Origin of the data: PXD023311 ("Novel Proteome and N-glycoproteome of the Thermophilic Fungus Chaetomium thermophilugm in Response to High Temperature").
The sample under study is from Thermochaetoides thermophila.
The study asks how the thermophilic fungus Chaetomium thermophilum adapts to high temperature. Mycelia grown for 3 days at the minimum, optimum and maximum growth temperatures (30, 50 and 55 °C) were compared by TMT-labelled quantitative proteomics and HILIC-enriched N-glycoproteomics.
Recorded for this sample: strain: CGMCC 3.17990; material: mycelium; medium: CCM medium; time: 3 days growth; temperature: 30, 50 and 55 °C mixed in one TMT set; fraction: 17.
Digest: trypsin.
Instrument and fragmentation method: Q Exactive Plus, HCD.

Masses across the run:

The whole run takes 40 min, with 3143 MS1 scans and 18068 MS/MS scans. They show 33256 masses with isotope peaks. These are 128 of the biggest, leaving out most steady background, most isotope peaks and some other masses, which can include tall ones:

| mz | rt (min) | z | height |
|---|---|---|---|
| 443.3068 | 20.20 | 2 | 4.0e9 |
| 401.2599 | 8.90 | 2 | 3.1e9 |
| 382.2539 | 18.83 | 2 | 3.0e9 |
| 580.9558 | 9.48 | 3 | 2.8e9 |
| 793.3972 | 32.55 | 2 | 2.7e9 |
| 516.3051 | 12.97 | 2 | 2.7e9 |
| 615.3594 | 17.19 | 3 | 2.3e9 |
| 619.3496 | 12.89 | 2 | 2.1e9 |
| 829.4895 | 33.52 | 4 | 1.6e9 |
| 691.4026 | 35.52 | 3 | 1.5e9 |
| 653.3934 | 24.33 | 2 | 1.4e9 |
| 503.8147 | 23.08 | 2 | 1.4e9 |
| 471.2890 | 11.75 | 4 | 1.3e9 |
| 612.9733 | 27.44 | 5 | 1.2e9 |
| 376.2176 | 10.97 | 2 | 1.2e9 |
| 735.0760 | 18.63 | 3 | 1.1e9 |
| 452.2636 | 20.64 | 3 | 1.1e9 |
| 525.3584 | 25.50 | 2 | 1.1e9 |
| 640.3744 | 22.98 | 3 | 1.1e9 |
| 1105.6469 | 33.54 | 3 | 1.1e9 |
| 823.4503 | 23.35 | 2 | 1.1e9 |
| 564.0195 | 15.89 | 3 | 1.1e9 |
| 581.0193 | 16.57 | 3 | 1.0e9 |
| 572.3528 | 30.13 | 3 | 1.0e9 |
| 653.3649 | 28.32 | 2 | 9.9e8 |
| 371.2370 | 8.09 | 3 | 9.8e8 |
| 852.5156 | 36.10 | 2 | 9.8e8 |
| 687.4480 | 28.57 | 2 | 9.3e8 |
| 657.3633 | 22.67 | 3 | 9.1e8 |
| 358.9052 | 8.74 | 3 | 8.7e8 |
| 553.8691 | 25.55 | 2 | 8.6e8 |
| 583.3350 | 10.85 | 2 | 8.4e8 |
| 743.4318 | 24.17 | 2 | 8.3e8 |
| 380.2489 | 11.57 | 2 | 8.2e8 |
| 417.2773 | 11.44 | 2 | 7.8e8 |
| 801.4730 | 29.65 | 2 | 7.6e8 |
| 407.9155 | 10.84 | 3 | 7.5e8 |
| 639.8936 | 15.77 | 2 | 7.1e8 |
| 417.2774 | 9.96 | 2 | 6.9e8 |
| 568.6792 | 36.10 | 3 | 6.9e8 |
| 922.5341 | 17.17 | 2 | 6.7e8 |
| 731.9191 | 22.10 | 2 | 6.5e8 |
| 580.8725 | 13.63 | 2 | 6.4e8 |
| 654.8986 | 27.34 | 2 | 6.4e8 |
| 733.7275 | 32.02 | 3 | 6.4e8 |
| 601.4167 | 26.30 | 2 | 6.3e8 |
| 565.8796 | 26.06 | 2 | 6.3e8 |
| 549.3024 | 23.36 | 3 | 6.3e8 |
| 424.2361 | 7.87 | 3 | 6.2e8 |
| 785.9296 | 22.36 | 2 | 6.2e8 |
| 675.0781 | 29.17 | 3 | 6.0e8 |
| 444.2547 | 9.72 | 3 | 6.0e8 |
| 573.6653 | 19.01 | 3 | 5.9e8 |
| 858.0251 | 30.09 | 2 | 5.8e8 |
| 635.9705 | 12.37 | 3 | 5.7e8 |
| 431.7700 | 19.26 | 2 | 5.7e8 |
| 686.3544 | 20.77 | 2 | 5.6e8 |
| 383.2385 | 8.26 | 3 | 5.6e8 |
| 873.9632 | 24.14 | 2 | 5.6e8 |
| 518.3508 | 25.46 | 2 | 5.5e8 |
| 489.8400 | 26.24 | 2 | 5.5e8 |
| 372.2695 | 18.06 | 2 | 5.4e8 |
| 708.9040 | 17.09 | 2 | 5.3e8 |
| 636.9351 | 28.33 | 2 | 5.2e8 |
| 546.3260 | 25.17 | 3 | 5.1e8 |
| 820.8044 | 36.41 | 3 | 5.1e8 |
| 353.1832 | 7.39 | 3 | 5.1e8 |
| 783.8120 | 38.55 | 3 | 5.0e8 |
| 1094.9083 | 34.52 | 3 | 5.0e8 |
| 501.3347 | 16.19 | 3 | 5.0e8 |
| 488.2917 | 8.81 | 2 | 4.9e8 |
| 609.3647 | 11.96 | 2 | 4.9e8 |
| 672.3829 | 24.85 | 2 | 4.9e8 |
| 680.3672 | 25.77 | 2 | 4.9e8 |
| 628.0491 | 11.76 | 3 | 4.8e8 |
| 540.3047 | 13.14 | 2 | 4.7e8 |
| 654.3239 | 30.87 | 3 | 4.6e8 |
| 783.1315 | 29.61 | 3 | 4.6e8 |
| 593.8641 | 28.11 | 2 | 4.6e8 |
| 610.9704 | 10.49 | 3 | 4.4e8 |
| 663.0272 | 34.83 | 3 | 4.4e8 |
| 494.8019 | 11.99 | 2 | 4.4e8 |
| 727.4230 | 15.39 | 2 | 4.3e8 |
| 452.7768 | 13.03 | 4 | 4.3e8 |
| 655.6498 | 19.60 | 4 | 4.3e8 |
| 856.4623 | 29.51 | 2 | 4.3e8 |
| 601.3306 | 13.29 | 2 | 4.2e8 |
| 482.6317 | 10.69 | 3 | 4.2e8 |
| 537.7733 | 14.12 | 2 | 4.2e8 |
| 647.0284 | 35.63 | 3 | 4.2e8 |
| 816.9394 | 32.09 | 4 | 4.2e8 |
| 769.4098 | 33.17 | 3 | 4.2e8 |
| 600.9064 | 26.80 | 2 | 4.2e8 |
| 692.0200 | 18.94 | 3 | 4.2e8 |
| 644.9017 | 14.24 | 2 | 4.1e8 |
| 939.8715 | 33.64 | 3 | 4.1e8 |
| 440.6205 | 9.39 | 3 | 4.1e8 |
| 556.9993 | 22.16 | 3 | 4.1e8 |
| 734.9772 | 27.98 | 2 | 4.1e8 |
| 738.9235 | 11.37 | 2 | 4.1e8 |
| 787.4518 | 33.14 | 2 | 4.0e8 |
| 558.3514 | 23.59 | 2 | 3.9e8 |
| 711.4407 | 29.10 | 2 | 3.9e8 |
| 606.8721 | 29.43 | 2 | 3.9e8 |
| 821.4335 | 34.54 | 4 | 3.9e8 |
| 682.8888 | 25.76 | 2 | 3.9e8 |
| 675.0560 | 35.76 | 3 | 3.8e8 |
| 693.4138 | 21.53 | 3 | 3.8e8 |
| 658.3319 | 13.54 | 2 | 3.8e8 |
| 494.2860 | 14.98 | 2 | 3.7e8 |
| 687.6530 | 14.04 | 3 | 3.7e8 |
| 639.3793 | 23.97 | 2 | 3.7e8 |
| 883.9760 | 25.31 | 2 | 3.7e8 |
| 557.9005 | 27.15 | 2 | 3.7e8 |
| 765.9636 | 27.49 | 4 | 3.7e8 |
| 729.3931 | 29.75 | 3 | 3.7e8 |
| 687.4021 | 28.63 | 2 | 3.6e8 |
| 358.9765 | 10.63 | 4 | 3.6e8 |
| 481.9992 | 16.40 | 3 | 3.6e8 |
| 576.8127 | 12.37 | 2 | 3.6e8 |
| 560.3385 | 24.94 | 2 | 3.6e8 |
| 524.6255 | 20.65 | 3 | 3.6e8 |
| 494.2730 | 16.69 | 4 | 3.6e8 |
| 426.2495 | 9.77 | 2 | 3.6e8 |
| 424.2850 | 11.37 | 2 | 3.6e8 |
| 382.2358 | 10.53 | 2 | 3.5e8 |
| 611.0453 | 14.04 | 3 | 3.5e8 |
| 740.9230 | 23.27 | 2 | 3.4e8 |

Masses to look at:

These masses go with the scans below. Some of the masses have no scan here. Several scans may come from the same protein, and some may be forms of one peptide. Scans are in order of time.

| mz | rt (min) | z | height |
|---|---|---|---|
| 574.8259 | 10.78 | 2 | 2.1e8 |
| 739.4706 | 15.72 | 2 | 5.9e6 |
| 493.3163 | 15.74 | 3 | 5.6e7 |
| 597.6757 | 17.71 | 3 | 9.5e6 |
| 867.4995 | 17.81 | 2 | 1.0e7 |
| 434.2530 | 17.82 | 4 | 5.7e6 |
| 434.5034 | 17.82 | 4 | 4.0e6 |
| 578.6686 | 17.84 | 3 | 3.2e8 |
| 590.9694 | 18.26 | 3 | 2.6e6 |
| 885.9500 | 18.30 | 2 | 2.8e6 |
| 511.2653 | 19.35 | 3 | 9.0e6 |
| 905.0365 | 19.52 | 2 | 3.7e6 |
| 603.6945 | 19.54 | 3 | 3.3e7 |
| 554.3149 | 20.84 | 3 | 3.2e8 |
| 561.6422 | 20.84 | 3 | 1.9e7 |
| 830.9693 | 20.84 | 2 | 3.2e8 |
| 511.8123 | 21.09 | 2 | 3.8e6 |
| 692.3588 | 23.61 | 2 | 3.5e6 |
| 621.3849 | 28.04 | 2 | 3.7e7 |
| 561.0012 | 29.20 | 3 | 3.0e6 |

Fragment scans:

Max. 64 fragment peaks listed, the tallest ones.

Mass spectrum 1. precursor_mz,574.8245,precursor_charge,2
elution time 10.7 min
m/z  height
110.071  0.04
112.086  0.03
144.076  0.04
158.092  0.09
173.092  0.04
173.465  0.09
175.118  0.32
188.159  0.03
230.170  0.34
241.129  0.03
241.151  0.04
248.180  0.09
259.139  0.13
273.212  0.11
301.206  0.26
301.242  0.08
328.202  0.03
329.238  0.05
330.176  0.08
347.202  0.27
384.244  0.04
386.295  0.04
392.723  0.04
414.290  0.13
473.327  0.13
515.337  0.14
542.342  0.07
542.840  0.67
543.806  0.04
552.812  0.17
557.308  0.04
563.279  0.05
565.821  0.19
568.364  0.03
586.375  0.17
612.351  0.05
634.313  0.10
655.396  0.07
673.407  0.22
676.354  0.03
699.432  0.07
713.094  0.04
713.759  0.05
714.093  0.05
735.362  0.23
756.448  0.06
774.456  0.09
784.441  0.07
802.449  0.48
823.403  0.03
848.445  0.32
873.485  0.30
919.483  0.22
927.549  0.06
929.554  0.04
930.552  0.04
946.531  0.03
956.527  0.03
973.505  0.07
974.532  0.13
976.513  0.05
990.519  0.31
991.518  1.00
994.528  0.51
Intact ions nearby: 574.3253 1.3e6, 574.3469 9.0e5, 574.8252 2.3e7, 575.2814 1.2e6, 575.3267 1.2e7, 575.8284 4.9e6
Top hit: [TMT6plex]-ALTASEATR
Confidence in the match: secure, 99%
Close rivals: -
Source protein: Putative lipid transfer protein (CTHT_0052550, G0SDP8, Chaetomium thermophilum)
Peak labels:
112.086  immonium R-NH3
158.092  y1-NH3
173.092  int TA
175.118  y1
230.170  tag ion
259.139  y2-NH3
273.212  a1
301.206  b1
330.176  y3-NH3
347.202  y3
386.295  a2
414.290  b2
515.337  b3
563.279  y5
565.821  prec-H2O²⁺
568.364  b4-H2O
586.375  b4
634.313  y6
655.396  b5-H2O
673.407  b5
735.362  y7
774.456  a6
784.441  b6-H2O
802.449  b6
848.445  y8
873.485  b7
956.527  b8-H2O
974.532  b8

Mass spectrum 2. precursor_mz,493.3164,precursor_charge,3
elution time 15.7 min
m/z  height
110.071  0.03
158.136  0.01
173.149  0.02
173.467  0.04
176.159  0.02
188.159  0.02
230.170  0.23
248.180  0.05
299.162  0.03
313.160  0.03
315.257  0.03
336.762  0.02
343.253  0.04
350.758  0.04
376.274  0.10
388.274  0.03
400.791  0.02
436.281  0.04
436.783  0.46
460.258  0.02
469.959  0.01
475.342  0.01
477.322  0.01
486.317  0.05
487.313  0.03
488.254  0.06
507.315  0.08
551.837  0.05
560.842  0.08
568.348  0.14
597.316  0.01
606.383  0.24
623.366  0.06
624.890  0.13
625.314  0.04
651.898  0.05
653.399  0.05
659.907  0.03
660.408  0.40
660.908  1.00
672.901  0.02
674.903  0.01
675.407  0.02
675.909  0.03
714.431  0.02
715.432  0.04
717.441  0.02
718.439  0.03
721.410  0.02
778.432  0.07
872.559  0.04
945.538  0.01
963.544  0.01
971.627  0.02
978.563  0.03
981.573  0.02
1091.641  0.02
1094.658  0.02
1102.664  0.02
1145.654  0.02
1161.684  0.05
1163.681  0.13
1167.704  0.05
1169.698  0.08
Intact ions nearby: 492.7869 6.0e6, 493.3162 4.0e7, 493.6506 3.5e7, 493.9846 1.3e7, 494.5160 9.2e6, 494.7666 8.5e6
Top hit: [TMT6plex]-IK[TMT6plex]GDVMK[TMT6plex]
Confidence in the match: secure, 99%
Close rivals: -
Source protein: Putative lipid transfer protein (CTHT_0052550, G0SDP8, Chaetomium thermophilum)
Peak labels:
230.170  tag ion
315.257  a1
343.253  b1
350.758  b2²⁺
376.274  y1
436.783  b4²⁺
486.317  b5²⁺
487.313  prec-H2O³⁺
507.315  y2
551.837  b6²⁺
568.348  y6²⁺
606.383  y3
721.410  y4
778.432  y5
872.559  b4
971.627  b5
1102.664  b6

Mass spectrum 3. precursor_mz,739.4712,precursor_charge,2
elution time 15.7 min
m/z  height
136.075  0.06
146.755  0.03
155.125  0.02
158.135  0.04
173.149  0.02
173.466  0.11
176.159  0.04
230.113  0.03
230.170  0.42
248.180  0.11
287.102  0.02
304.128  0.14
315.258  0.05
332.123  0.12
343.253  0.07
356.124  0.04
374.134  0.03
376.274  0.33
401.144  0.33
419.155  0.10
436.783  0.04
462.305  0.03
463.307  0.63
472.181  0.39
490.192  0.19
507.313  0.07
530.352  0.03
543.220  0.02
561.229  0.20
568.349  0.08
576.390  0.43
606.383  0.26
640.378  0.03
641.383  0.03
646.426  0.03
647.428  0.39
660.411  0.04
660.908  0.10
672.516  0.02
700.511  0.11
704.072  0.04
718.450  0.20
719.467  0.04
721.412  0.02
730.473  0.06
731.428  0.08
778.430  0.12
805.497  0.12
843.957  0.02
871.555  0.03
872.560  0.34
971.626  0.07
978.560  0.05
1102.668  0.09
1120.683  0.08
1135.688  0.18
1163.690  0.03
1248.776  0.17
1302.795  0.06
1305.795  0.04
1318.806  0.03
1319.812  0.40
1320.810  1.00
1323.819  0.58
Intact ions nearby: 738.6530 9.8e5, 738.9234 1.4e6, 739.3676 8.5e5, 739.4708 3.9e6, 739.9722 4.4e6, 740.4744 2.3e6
Same neutral mass as scan 2, in a different charge state and at about the same time. Recurring here: that scan's b5, b6, y1, y2, y3, y4, y5 and y6²⁺.
Top hit: [TMT6plex]-IK[TMT6plex]GDVMK[TMT6plex]
Confidence in the match: secure, 99%
Close rivals: -
Source protein: Putative lipid transfer protein (CTHT_0052550, G0SDP8, Chaetomium thermophilum)
Peak labels:
230.170  tag ion
315.258  a1
343.253  b1
376.274  y1
436.783  b4²⁺
507.313  y2
568.349  y6²⁺
606.383  y3
672.516  a2
700.511  b2
721.412  y4
778.430  y5
872.560  b4
971.626  b5
1102.668  b6
1135.688  y6

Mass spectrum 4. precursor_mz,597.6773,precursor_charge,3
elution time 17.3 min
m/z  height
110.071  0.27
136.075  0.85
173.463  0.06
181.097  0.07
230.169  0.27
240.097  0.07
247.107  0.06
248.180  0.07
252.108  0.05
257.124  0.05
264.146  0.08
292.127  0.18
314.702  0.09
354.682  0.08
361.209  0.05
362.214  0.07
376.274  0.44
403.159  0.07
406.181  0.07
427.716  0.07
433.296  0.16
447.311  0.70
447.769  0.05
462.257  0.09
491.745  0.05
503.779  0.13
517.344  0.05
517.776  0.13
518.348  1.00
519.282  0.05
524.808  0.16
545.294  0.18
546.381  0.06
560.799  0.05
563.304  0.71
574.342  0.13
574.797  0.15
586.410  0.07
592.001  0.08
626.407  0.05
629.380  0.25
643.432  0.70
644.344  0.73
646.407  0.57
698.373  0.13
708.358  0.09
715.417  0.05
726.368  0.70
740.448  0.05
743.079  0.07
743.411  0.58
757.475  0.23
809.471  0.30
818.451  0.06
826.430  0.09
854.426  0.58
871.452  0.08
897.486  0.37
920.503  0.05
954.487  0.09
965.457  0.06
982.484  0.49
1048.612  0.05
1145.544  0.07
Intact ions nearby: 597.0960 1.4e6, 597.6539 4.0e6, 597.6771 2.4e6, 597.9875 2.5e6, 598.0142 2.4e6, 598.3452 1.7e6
Top hit: unassigned

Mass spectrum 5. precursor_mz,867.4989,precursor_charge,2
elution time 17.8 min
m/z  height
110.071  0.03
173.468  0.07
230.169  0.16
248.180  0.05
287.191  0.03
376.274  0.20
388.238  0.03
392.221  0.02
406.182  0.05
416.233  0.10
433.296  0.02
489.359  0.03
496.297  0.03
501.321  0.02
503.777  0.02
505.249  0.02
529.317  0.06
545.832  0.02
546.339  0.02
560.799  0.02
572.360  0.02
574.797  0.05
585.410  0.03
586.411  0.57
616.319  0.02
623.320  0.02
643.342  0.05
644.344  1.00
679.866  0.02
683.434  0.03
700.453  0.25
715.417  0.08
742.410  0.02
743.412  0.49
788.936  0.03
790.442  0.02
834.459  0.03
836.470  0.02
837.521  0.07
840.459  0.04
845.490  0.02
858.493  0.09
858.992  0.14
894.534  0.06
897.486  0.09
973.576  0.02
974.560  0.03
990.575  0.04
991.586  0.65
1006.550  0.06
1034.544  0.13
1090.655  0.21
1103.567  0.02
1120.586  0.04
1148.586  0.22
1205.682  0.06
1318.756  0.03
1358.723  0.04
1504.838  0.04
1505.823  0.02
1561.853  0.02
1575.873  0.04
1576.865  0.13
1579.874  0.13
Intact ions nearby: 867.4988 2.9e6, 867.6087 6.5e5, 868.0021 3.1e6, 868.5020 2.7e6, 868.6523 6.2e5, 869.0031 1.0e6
Top hit: [TMT6plex]-GELDVPGHNPLK[TMT6plex]
Confidence in the match: secure, 99%
Close rivals: -
Source protein: Phosphatidylglycerol/phosphatidylinositol transfer protein (CTHT_0030370, G0S3R7, Chaetomium thermophilum)
Peak labels:
110.071  immonium H
230.169  tag ion
287.191  b1
376.274  y1
388.238  a2
406.182  int PGHN
416.233  b2
489.359  y2
496.297  y7²⁺
501.321  a3
529.317  b3
545.832  y8²⁺
574.797  b9²⁺
586.411  y3
616.319  int PGHNPL
623.320  b10²⁺
644.344  b4
679.866  b11²⁺
683.434  y4-NH3
700.453  y4
715.417  a5
743.412  b5
840.459  b6
858.493  prec-H2O²⁺
858.992  prec-NH3²⁺
894.534  y6
897.486  b7
974.560  y7-NH3
991.586  y7
1006.550  a8
1034.544  b8
1090.655  y8
1120.586  a9
1148.586  b9
1205.682  y9
1318.756  y10
1358.723  b11

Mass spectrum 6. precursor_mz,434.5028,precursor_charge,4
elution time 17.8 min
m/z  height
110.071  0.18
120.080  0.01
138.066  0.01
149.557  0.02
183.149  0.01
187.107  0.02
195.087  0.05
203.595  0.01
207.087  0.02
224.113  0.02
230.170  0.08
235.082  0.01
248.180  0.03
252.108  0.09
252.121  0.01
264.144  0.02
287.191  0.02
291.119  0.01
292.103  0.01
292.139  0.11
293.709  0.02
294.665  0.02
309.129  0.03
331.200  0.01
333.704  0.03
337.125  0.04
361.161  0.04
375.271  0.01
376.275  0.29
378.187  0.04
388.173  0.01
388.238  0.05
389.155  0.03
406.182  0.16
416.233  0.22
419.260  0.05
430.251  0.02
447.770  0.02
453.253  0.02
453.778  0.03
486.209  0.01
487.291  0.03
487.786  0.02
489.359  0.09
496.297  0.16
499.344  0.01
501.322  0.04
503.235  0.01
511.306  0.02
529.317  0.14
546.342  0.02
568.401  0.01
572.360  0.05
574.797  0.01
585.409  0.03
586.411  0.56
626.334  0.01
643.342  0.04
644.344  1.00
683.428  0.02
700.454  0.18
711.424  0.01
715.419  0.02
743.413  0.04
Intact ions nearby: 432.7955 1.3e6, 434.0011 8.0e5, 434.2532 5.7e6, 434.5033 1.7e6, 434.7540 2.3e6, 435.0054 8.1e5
Top hit: [TMT6plex]-GELDVPGHNPLK[TMT6plex] as its M+1 isotope
Confidence in the match: secure, 99%
Close rivals: -
Source protein: Phosphatidylglycerol/phosphatidylinositol transfer protein (CTHT_0030370, G0S3R7, Chaetomium thermophilum)
Peak labels:
110.071  immonium H
195.087  int GH
224.113  int HN-CO
230.170  tag ion
252.108  int HN
287.191  b1
292.139  int PGH
293.709  y3²⁺
309.129  int GHN
331.200  y7³⁺
376.275  y1
388.238  a2
406.182  int PGHN
416.233  b2
419.260  y5²⁺
447.770  y6²⁺
487.786  y7-NH3²⁺
489.359  y2
496.297  y7²⁺
501.322  a3
503.235  int PGHNP
511.306  b3-H2O
529.317  b3
568.401  y3-H2O
574.797  b9²⁺
586.411  y3
626.334  b4-H2O
644.344  b4
683.428  y4-NH3
700.454  y4
715.419  a5
743.413  b5

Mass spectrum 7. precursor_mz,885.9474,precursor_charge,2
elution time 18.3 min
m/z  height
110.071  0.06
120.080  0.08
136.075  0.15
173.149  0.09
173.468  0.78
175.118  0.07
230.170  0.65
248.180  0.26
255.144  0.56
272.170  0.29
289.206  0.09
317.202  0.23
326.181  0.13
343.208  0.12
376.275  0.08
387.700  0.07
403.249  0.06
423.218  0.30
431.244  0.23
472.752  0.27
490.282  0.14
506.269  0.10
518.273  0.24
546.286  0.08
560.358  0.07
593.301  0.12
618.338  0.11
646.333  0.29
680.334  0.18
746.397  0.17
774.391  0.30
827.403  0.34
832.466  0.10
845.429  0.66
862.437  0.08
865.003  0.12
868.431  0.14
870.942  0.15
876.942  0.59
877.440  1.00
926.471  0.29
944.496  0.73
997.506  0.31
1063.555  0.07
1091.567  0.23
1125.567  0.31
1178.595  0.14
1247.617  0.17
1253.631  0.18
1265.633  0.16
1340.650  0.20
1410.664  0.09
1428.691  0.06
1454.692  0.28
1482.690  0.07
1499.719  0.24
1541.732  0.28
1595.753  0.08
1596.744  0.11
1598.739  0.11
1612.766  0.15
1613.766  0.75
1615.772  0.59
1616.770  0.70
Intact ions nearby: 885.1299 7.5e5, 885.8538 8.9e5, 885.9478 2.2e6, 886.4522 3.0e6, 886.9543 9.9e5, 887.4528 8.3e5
Top hit: [TMT6plex]-SNSQQAVFSSYAPR
Confidence in the match: secure, 99%
Close rivals: -
Source protein: Putative chromatin structure-remodeling complex protein (CTHT_0030980, G0S475, Chaetomium thermophilum)
Peak labels:
120.080  immonium F
136.075  immonium Y
175.118  y1
230.170  tag ion
255.144  y2-NH3
272.170  y2
289.206  a1
317.202  b1
326.181  y3-NH3
343.208  y3
403.249  a2
431.244  b2
490.282  a3
506.269  y4
518.273  b3
593.301  y5
618.338  a4
646.333  b4
680.334  y6
746.397  a5
774.391  b5
827.403  y7
845.429  b6
876.942  prec-H2O²⁺
877.440  prec-NH3²⁺
926.471  y8
944.496  b7
997.506  y9
1091.567  b8
1125.567  y10
1178.595  b9
1247.617  b10-H2O
1253.631  y11
1265.633  b10
1340.650  y12
1410.664  b11-H2O
1428.691  b11
1454.692  y13
1482.690  b12-NH3
1499.719  b12

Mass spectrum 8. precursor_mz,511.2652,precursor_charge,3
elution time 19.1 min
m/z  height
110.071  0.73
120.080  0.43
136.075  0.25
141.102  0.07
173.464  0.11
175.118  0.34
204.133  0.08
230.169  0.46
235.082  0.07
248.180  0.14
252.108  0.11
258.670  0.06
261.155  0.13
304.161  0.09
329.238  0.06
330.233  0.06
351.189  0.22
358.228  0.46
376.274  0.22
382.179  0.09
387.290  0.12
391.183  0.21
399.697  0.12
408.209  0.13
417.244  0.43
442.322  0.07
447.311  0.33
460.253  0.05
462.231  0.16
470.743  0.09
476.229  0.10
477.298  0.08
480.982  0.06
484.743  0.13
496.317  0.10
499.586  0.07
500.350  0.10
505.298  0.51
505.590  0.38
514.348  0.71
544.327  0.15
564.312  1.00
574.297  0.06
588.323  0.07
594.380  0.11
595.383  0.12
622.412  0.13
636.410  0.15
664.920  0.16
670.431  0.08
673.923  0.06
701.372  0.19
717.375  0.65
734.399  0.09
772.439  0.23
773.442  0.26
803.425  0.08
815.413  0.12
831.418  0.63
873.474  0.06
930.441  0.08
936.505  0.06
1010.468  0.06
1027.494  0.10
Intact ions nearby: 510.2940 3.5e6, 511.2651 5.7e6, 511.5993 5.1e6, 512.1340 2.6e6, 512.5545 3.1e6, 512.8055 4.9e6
Top hit: [TMT6plex]-QFPDNHFLER
Confidence in the match: secure, 99%
Close rivals: -
Source protein: Lon protease homolog, mitochondrial (PIM1, G0S8D7, Chaetomium thermophilum)
Peak labels:
110.071  immonium H
120.080  immonium F
175.118  y1
230.169  tag ion
252.108  int NH
304.161  y2
330.233  a1
351.189  y5²⁺
358.228  b1
399.697  y6-NH3²⁺
408.209  y6²⁺
417.244  y3
476.229  b6-NH3²⁺
477.298  a2
484.743  b6²⁺
505.298  b2
505.590  prec-NH3³⁺
564.312  y4
701.372  y5
717.375  b4
803.425  a5
815.413  y6
831.418  b5
930.441  y7
1010.468  y8-NH3
1027.494  y8

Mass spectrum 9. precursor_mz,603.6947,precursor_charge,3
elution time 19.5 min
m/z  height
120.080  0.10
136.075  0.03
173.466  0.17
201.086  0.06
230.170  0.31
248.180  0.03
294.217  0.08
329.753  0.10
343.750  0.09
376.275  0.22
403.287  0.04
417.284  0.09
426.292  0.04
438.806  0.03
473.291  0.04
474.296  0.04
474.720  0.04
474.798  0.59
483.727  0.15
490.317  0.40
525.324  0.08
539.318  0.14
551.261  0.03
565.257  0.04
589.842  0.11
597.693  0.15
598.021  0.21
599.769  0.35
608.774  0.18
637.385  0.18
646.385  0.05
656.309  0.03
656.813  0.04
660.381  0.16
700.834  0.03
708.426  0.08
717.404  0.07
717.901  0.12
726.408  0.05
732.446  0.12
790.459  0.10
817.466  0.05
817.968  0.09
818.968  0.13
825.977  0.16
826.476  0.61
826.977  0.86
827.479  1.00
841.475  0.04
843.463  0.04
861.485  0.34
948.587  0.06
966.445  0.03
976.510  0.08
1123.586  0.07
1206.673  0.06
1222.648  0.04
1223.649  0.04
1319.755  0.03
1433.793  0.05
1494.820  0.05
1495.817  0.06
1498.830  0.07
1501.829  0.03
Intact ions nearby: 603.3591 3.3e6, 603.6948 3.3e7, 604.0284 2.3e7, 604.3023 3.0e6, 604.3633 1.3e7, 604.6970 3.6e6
Top hit: [TMT6plex]-K[TMT6plex]VFDEELNK[TMT6plex]
Confidence in the match: secure, 99%
Close rivals: -
Source protein: Lon protease homolog, mitochondrial (PIM1, G0S8D7, Chaetomium thermophilum)
Peak labels:
120.080  immonium F
230.170  tag ion
294.217  b1²⁺
343.750  b2²⁺
376.275  y1
417.284  b3²⁺
473.291  y2-NH3
474.798  b4²⁺
490.317  y2
539.318  b5²⁺
597.693  prec-H2O³⁺
598.021  prec-NH3³⁺
660.381  b7²⁺
717.404  b8²⁺
732.446  y4
861.485  y5
948.587  b4
976.510  y6
1123.586  y7
1206.673  b6
1222.648  y8
1223.649  y8 13C
1319.755  b7
1433.793  b8

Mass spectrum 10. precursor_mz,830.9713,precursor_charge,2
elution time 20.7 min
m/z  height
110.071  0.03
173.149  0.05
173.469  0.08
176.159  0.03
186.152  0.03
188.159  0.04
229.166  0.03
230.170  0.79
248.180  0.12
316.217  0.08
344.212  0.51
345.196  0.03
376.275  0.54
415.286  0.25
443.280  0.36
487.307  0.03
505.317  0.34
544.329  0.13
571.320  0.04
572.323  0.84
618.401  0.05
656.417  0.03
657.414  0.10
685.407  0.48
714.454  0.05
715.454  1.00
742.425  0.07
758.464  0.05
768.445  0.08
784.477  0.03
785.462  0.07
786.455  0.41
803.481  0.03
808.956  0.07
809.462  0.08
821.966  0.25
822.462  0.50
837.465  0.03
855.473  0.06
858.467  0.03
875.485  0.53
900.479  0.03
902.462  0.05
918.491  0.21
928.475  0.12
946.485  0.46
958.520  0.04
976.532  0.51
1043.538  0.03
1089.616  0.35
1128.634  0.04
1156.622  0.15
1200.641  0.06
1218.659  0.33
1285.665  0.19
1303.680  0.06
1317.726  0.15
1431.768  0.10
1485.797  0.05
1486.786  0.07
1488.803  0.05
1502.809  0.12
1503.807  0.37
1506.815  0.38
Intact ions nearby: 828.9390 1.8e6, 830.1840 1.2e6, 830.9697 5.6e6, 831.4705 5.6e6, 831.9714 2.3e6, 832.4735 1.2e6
Top hit: [TMT6plex]-NVELTC[Carbamidomethyl]PIEK[TMT6plex]
Confidence in the match: secure, 99%
Close rivals: -
Source protein: Phosphatidylglycerol/phosphatidylinositol transfer protein (CTHT_0030370, G0S3R7, Chaetomium thermophilum)
Peak labels:
230.170  tag ion
316.217  a1
344.212  b1
376.275  y1
415.286  a2
443.280  b2
487.307  y2-H2O
505.317  y2
544.329  a3
572.323  b3
618.401  y3
657.414  a4
685.407  b4
715.454  y4
758.464  a5
768.445  b5-H2O
786.455  b5
821.966  prec-H2O²⁺
822.462  prec-NH3²⁺
875.485  y5
918.491  a6
928.475  b6-H2O
946.485  b6
958.520  y6-H2O
976.532  y6
1043.538  b7
1089.616  y7
1128.634  a8
1156.622  b8
1200.641  y8-H2O
1218.659  y8
1285.665  b9
1317.726  y9

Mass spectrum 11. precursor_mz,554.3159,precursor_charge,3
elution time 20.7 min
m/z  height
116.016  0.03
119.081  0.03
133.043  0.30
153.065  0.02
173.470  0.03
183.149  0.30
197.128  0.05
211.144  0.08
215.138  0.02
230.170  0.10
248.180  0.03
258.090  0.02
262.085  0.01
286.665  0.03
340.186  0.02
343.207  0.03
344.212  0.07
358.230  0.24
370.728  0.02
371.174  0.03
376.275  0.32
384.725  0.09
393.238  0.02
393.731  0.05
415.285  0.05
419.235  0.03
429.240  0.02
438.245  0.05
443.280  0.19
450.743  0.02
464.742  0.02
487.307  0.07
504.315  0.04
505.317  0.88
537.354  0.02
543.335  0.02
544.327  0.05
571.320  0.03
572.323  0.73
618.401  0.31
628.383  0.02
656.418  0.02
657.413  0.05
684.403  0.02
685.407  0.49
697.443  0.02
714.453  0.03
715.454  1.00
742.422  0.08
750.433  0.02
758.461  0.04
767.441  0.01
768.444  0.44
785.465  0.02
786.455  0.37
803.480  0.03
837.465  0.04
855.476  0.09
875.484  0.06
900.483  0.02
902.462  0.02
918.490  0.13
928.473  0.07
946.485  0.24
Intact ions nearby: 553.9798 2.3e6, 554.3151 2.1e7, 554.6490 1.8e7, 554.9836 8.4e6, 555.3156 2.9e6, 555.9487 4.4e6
The same neutral mass as scan 10, at another charge and at about the same time. Shared peaks include scan 10's b4, b5, b6, y1, y2, y3, y4 and y5.
Top hit: [TMT6plex]-NVELTC[Carbamidomethyl]PIEK[TMT6plex]
Confidence in the match: secure, 99%
Close rivals: -
Source protein: Phosphatidylglycerol/phosphatidylinositol transfer protein (CTHT_0030370, G0S3R7, Chaetomium thermophilum)
Peak labels:
133.043  immonium C(cam)
183.149  int PI-CO
197.128  int LT-H2O
211.144  int PI
215.138  int LT
230.170  tag ion
258.090  int C[Carbamidomethyl]P
262.085  int TC[Carbamidomethyl]
340.186  int PIE
344.212  b1
358.230  y4²⁺
371.174  int C[Carbamidomethyl]PI
376.275  y1
415.285  a2
429.240  y5-H2O²⁺
438.245  y5²⁺
443.280  b2
487.307  y2-H2O
505.317  y2
544.327  a3
572.323  b3
618.401  y3
657.413  a4
685.407  b4
697.443  y4-H2O
715.454  y4
758.461  a5
768.444  b5-H2O
786.455  b5
875.484  y5
918.490  a6
928.473  b6-H2O
946.485  b6

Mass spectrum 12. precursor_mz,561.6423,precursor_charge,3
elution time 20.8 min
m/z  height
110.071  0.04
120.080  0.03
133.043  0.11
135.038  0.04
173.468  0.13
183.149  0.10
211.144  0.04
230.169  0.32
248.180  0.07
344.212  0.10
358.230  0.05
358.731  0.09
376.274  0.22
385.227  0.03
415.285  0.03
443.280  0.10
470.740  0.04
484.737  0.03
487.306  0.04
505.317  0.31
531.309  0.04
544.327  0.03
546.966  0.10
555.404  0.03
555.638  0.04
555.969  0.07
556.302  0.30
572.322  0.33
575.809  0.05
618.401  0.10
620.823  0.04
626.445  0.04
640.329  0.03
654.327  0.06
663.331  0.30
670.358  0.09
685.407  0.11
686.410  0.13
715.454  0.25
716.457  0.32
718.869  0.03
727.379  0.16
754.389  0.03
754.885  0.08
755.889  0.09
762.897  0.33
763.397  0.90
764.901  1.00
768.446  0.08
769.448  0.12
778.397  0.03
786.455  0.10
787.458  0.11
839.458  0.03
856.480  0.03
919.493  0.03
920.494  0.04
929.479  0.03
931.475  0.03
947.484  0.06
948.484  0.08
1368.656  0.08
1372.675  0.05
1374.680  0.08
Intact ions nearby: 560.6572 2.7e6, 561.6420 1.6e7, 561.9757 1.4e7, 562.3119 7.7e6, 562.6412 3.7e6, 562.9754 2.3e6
Top hit: unassigned

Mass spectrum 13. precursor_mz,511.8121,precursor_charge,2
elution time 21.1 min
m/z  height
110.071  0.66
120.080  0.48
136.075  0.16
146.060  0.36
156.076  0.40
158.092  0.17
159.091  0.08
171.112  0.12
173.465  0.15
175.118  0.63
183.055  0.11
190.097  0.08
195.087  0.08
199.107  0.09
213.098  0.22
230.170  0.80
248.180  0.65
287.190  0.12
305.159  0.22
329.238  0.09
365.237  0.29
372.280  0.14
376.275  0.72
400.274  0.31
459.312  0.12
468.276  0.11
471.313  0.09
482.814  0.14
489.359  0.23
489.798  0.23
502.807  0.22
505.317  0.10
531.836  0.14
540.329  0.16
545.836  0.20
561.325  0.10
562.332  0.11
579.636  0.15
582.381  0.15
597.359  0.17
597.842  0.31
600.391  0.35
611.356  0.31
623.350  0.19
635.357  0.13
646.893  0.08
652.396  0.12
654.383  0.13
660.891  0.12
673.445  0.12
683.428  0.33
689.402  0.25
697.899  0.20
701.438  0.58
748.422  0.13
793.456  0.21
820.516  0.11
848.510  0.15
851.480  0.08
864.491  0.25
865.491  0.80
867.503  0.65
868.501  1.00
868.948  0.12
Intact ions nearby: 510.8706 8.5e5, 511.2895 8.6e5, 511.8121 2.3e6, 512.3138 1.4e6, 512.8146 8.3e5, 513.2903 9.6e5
Top hit: [TMT6plex]-GIISTFR
Confidence in the match: uncertain, 40%
Close rivals: something unlisted - uncertain, 60%
Source protein: Putative mitochondrial carrier protein (CTHT_0063530, G0SEF2, Chaetomium thermophilum), if the peptide is right
Peak labels:
120.080  immonium F
158.092  y1-NH3
175.118  y1
230.170  tag ion
287.190  b1
305.159  y2-NH3
372.280  a2
400.274  b2
502.807  prec-H2O²⁺
582.381  b4-H2O
600.391  b4
623.350  y5
673.445  a5
683.428  b5-H2O
701.438  b5
820.516  a6
848.510  b6

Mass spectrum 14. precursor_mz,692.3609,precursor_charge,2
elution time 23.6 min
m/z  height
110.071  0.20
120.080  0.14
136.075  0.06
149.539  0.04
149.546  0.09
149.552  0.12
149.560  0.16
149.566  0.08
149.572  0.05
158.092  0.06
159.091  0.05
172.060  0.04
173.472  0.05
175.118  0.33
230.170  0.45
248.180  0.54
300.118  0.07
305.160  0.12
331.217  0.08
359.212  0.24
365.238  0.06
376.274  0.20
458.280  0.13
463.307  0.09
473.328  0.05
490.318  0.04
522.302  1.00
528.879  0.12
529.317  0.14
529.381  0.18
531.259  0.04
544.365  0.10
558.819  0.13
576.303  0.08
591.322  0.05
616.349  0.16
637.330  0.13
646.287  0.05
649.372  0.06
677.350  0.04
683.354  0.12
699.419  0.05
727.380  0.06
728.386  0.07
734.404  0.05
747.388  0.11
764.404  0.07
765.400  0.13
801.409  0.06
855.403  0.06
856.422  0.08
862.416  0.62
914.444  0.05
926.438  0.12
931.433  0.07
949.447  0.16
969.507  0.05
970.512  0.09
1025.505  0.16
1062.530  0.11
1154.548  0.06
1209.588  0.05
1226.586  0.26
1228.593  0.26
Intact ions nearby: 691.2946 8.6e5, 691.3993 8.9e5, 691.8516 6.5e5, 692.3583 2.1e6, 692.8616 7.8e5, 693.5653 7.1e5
Top hit: [TMT6plex]-EVASMN[Deamidated]SLFR
Confidence in the match: secure, 99%
Close rivals: -
Source protein: Lon protease homolog, mitochondrial (PIM1, G0S8D7, Chaetomium thermophilum)
Peak labels:
120.080  immonium F
158.092  y1-NH3
175.118  y1
230.170  tag ion
305.160  y2-NH3
331.217  a1
359.212  b1
458.280  b2
522.302  y4
529.317  b3
616.349  b4
637.330  y5
683.354  prec-H2O²⁺
747.388  b5
855.403  y7
862.416  b6
926.438  y8
931.433  b7-H2O
949.447  b7
1025.505  y9
1062.530  b8
1209.588  b9

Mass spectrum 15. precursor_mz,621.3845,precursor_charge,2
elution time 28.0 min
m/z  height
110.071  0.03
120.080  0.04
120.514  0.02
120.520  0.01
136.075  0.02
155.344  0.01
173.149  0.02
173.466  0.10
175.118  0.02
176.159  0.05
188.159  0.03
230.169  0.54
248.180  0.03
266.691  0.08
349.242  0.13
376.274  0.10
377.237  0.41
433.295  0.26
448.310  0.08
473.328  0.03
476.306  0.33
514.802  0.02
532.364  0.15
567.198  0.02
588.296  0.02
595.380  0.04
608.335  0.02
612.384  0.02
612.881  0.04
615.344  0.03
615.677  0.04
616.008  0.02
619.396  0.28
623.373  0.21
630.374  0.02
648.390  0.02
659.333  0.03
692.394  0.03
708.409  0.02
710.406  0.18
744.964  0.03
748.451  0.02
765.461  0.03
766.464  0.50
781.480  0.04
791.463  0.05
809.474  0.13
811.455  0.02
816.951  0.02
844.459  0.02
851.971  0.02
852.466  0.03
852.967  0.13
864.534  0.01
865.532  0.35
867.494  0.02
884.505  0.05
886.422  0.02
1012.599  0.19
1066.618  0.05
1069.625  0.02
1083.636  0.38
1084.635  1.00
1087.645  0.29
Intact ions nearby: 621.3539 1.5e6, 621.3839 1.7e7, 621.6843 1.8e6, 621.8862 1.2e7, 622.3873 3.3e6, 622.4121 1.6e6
Top hit: [TMT6plex]-FVFSVGK[TMT6plex]
Confidence in the match: secure, 99%
Close rivals: -
Source protein: Uncharacterized protein (CTHT_0019620, G0S346, Chaetomium thermophilum)
Peak labels:
120.080  immonium F
230.169  tag ion
349.242  a1
376.274  y1
377.237  b1
433.295  y2
448.310  a2
476.306  b2
532.364  y3
595.380  a3
612.384  prec-H2O²⁺
619.396  y4
623.373  b3
692.394  b4-H2O
710.406  b4
748.451  y5-H2O
766.464  y5
781.480  a5
791.463  b5-H2O
809.474  b5
865.532  y6

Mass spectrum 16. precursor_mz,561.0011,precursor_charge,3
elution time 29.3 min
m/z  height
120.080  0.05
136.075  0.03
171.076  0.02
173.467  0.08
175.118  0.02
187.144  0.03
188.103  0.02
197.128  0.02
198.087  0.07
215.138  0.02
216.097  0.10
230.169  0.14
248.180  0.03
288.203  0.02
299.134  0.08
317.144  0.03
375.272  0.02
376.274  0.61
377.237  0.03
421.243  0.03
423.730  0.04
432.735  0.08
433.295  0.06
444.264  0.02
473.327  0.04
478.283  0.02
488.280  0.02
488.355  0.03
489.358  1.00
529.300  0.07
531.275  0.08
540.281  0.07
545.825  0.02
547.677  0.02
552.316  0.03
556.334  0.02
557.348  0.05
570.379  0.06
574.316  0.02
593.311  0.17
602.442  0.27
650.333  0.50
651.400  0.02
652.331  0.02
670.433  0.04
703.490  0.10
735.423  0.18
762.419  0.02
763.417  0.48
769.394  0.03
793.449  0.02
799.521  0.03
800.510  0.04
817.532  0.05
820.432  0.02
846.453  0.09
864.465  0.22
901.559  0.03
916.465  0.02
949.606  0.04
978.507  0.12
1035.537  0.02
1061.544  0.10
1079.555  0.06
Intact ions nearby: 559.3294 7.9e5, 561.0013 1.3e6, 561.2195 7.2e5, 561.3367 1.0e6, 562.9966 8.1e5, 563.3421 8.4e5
Top hit: [TMT6plex]-FTDGITNTLLK[TMT6plex]
Confidence in the match: secure, 99%
Close rivals: -
Source protein: ethanolamine kinase (CTHT_0009900, G0S0G1, Chaetomium thermophilum)
Peak labels:
120.080  immonium F
187.144  int IT-CO
188.103  int TN-CO
197.128  int IT-H2O
198.087  int TN-H2O
215.138  int IT
216.097  int TN
230.169  tag ion
299.134  int TNT-H2O
317.144  int TNT
376.274  y1
377.237  b1
478.283  b2
489.358  y2
593.311  b3
602.442  y3
650.333  b4
703.490  y4
735.423  a5
763.417  b5
799.521  y5-H2O
800.510  y5-NH3
817.532  y5
846.453  b6-H2O
864.465  b6
901.559  y6-NH3
978.507  b7
1061.544  b8-H2O
1079.555  b8

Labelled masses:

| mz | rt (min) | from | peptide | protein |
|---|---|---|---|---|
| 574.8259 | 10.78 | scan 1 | [TMT6plex]-ALTASEATR | Putative lipid transfer protein (G0SDP8) |
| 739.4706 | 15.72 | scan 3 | [TMT6plex]-IK[TMT6plex]GDVMK[TMT6plex] | Putative lipid transfer protein (G0SDP8) |
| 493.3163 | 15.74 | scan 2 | [TMT6plex]-IK[TMT6plex]GDVMK[TMT6plex] | Putative lipid transfer protein (G0SDP8) |
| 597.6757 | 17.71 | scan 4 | unassigned | - |
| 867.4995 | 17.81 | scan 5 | [TMT6plex]-GELDVPGHNPLK[TMT6plex] | Phosphatidylglycerol/phosphatidylinositol transfer protein (G0S3R7) |
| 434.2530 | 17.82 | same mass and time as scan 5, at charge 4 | [TMT6plex]-GELDVPGHNPLK[TMT6plex] | Phosphatidylglycerol/phosphatidylinositol transfer protein (G0S3R7) |
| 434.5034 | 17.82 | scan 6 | [TMT6plex]-GELDVPGHNPLK[TMT6plex] as its M+1 isotope | Phosphatidylglycerol/phosphatidylinositol transfer protein (G0S3R7) |
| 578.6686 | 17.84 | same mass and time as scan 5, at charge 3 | [TMT6plex]-GELDVPGHNPLK[TMT6plex] | Phosphatidylglycerol/phosphatidylinositol transfer protein (G0S3R7) |
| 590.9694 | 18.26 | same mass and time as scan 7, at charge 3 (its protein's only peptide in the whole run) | [TMT6plex]-SNSQQAVFSSYAPR | Putative chromatin structure-remodeling complex protein (G0S475) (rests on one peptide) |
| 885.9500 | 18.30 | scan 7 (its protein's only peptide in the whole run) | [TMT6plex]-SNSQQAVFSSYAPR | Putative chromatin structure-remodeling complex protein (G0S475) (rests on one peptide) |
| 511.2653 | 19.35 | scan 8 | [TMT6plex]-QFPDNHFLER | PIM1 |
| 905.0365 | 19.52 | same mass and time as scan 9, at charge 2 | [TMT6plex]-K[TMT6plex]VFDEELNK[TMT6plex] | PIM1 |
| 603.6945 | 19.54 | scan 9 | [TMT6plex]-K[TMT6plex]VFDEELNK[TMT6plex] | PIM1 |
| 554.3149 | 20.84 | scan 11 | [TMT6plex]-NVELTC[Carbamidomethyl]PIEK[TMT6plex] | Phosphatidylglycerol/phosphatidylinositol transfer protein (G0S3R7) |
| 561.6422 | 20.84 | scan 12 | unassigned | - |
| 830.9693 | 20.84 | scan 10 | [TMT6plex]-NVELTC[Carbamidomethyl]PIEK[TMT6plex] | Phosphatidylglycerol/phosphatidylinositol transfer protein (G0S3R7) |
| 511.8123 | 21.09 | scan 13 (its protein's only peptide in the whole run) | [TMT6plex]-GIISTFR (only a guess) | Putative mitochondrial carrier protein (G0SEF2), if the peptide is right (rests on one peptide) |
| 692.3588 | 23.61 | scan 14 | [TMT6plex]-EVASMN[Deamidated]SLFR | PIM1 |
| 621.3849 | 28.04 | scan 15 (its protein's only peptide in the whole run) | [TMT6plex]-FVFSVGK[TMT6plex] | Uncharacterized protein (G0S346) (rests on one peptide) |
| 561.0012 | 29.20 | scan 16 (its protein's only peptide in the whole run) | [TMT6plex]-FTDGITNTLLK[TMT6plex] | ethanolamine kinase (G0S0G1) (rests on one peptide) |

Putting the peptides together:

- Scans 1, 2 and 3: 2 peptides of Putative lipid transfer protein (CTHT_0052550, G0SDP8, Chaetomium thermophilum). These scans cover residues 20-28 and 103-109 of its 126 residues.
- Scans 5, 6, 10 and 11: 2 peptides of Phosphatidylglycerol/phosphatidylinositol transfer protein (CTHT_0030370, G0S3R7, Chaetomium thermophilum). These scans cover residues 24-35 and 106-115 of its 176 residues.
- Scans 8, 9 and 14: 3 peptides of Lon protease homolog, mitochondrial (PIM1, G0S8D7, Chaetomium thermophilum). These scans cover residues 383-392, 519-527 and 980-989 of its 1143 residues.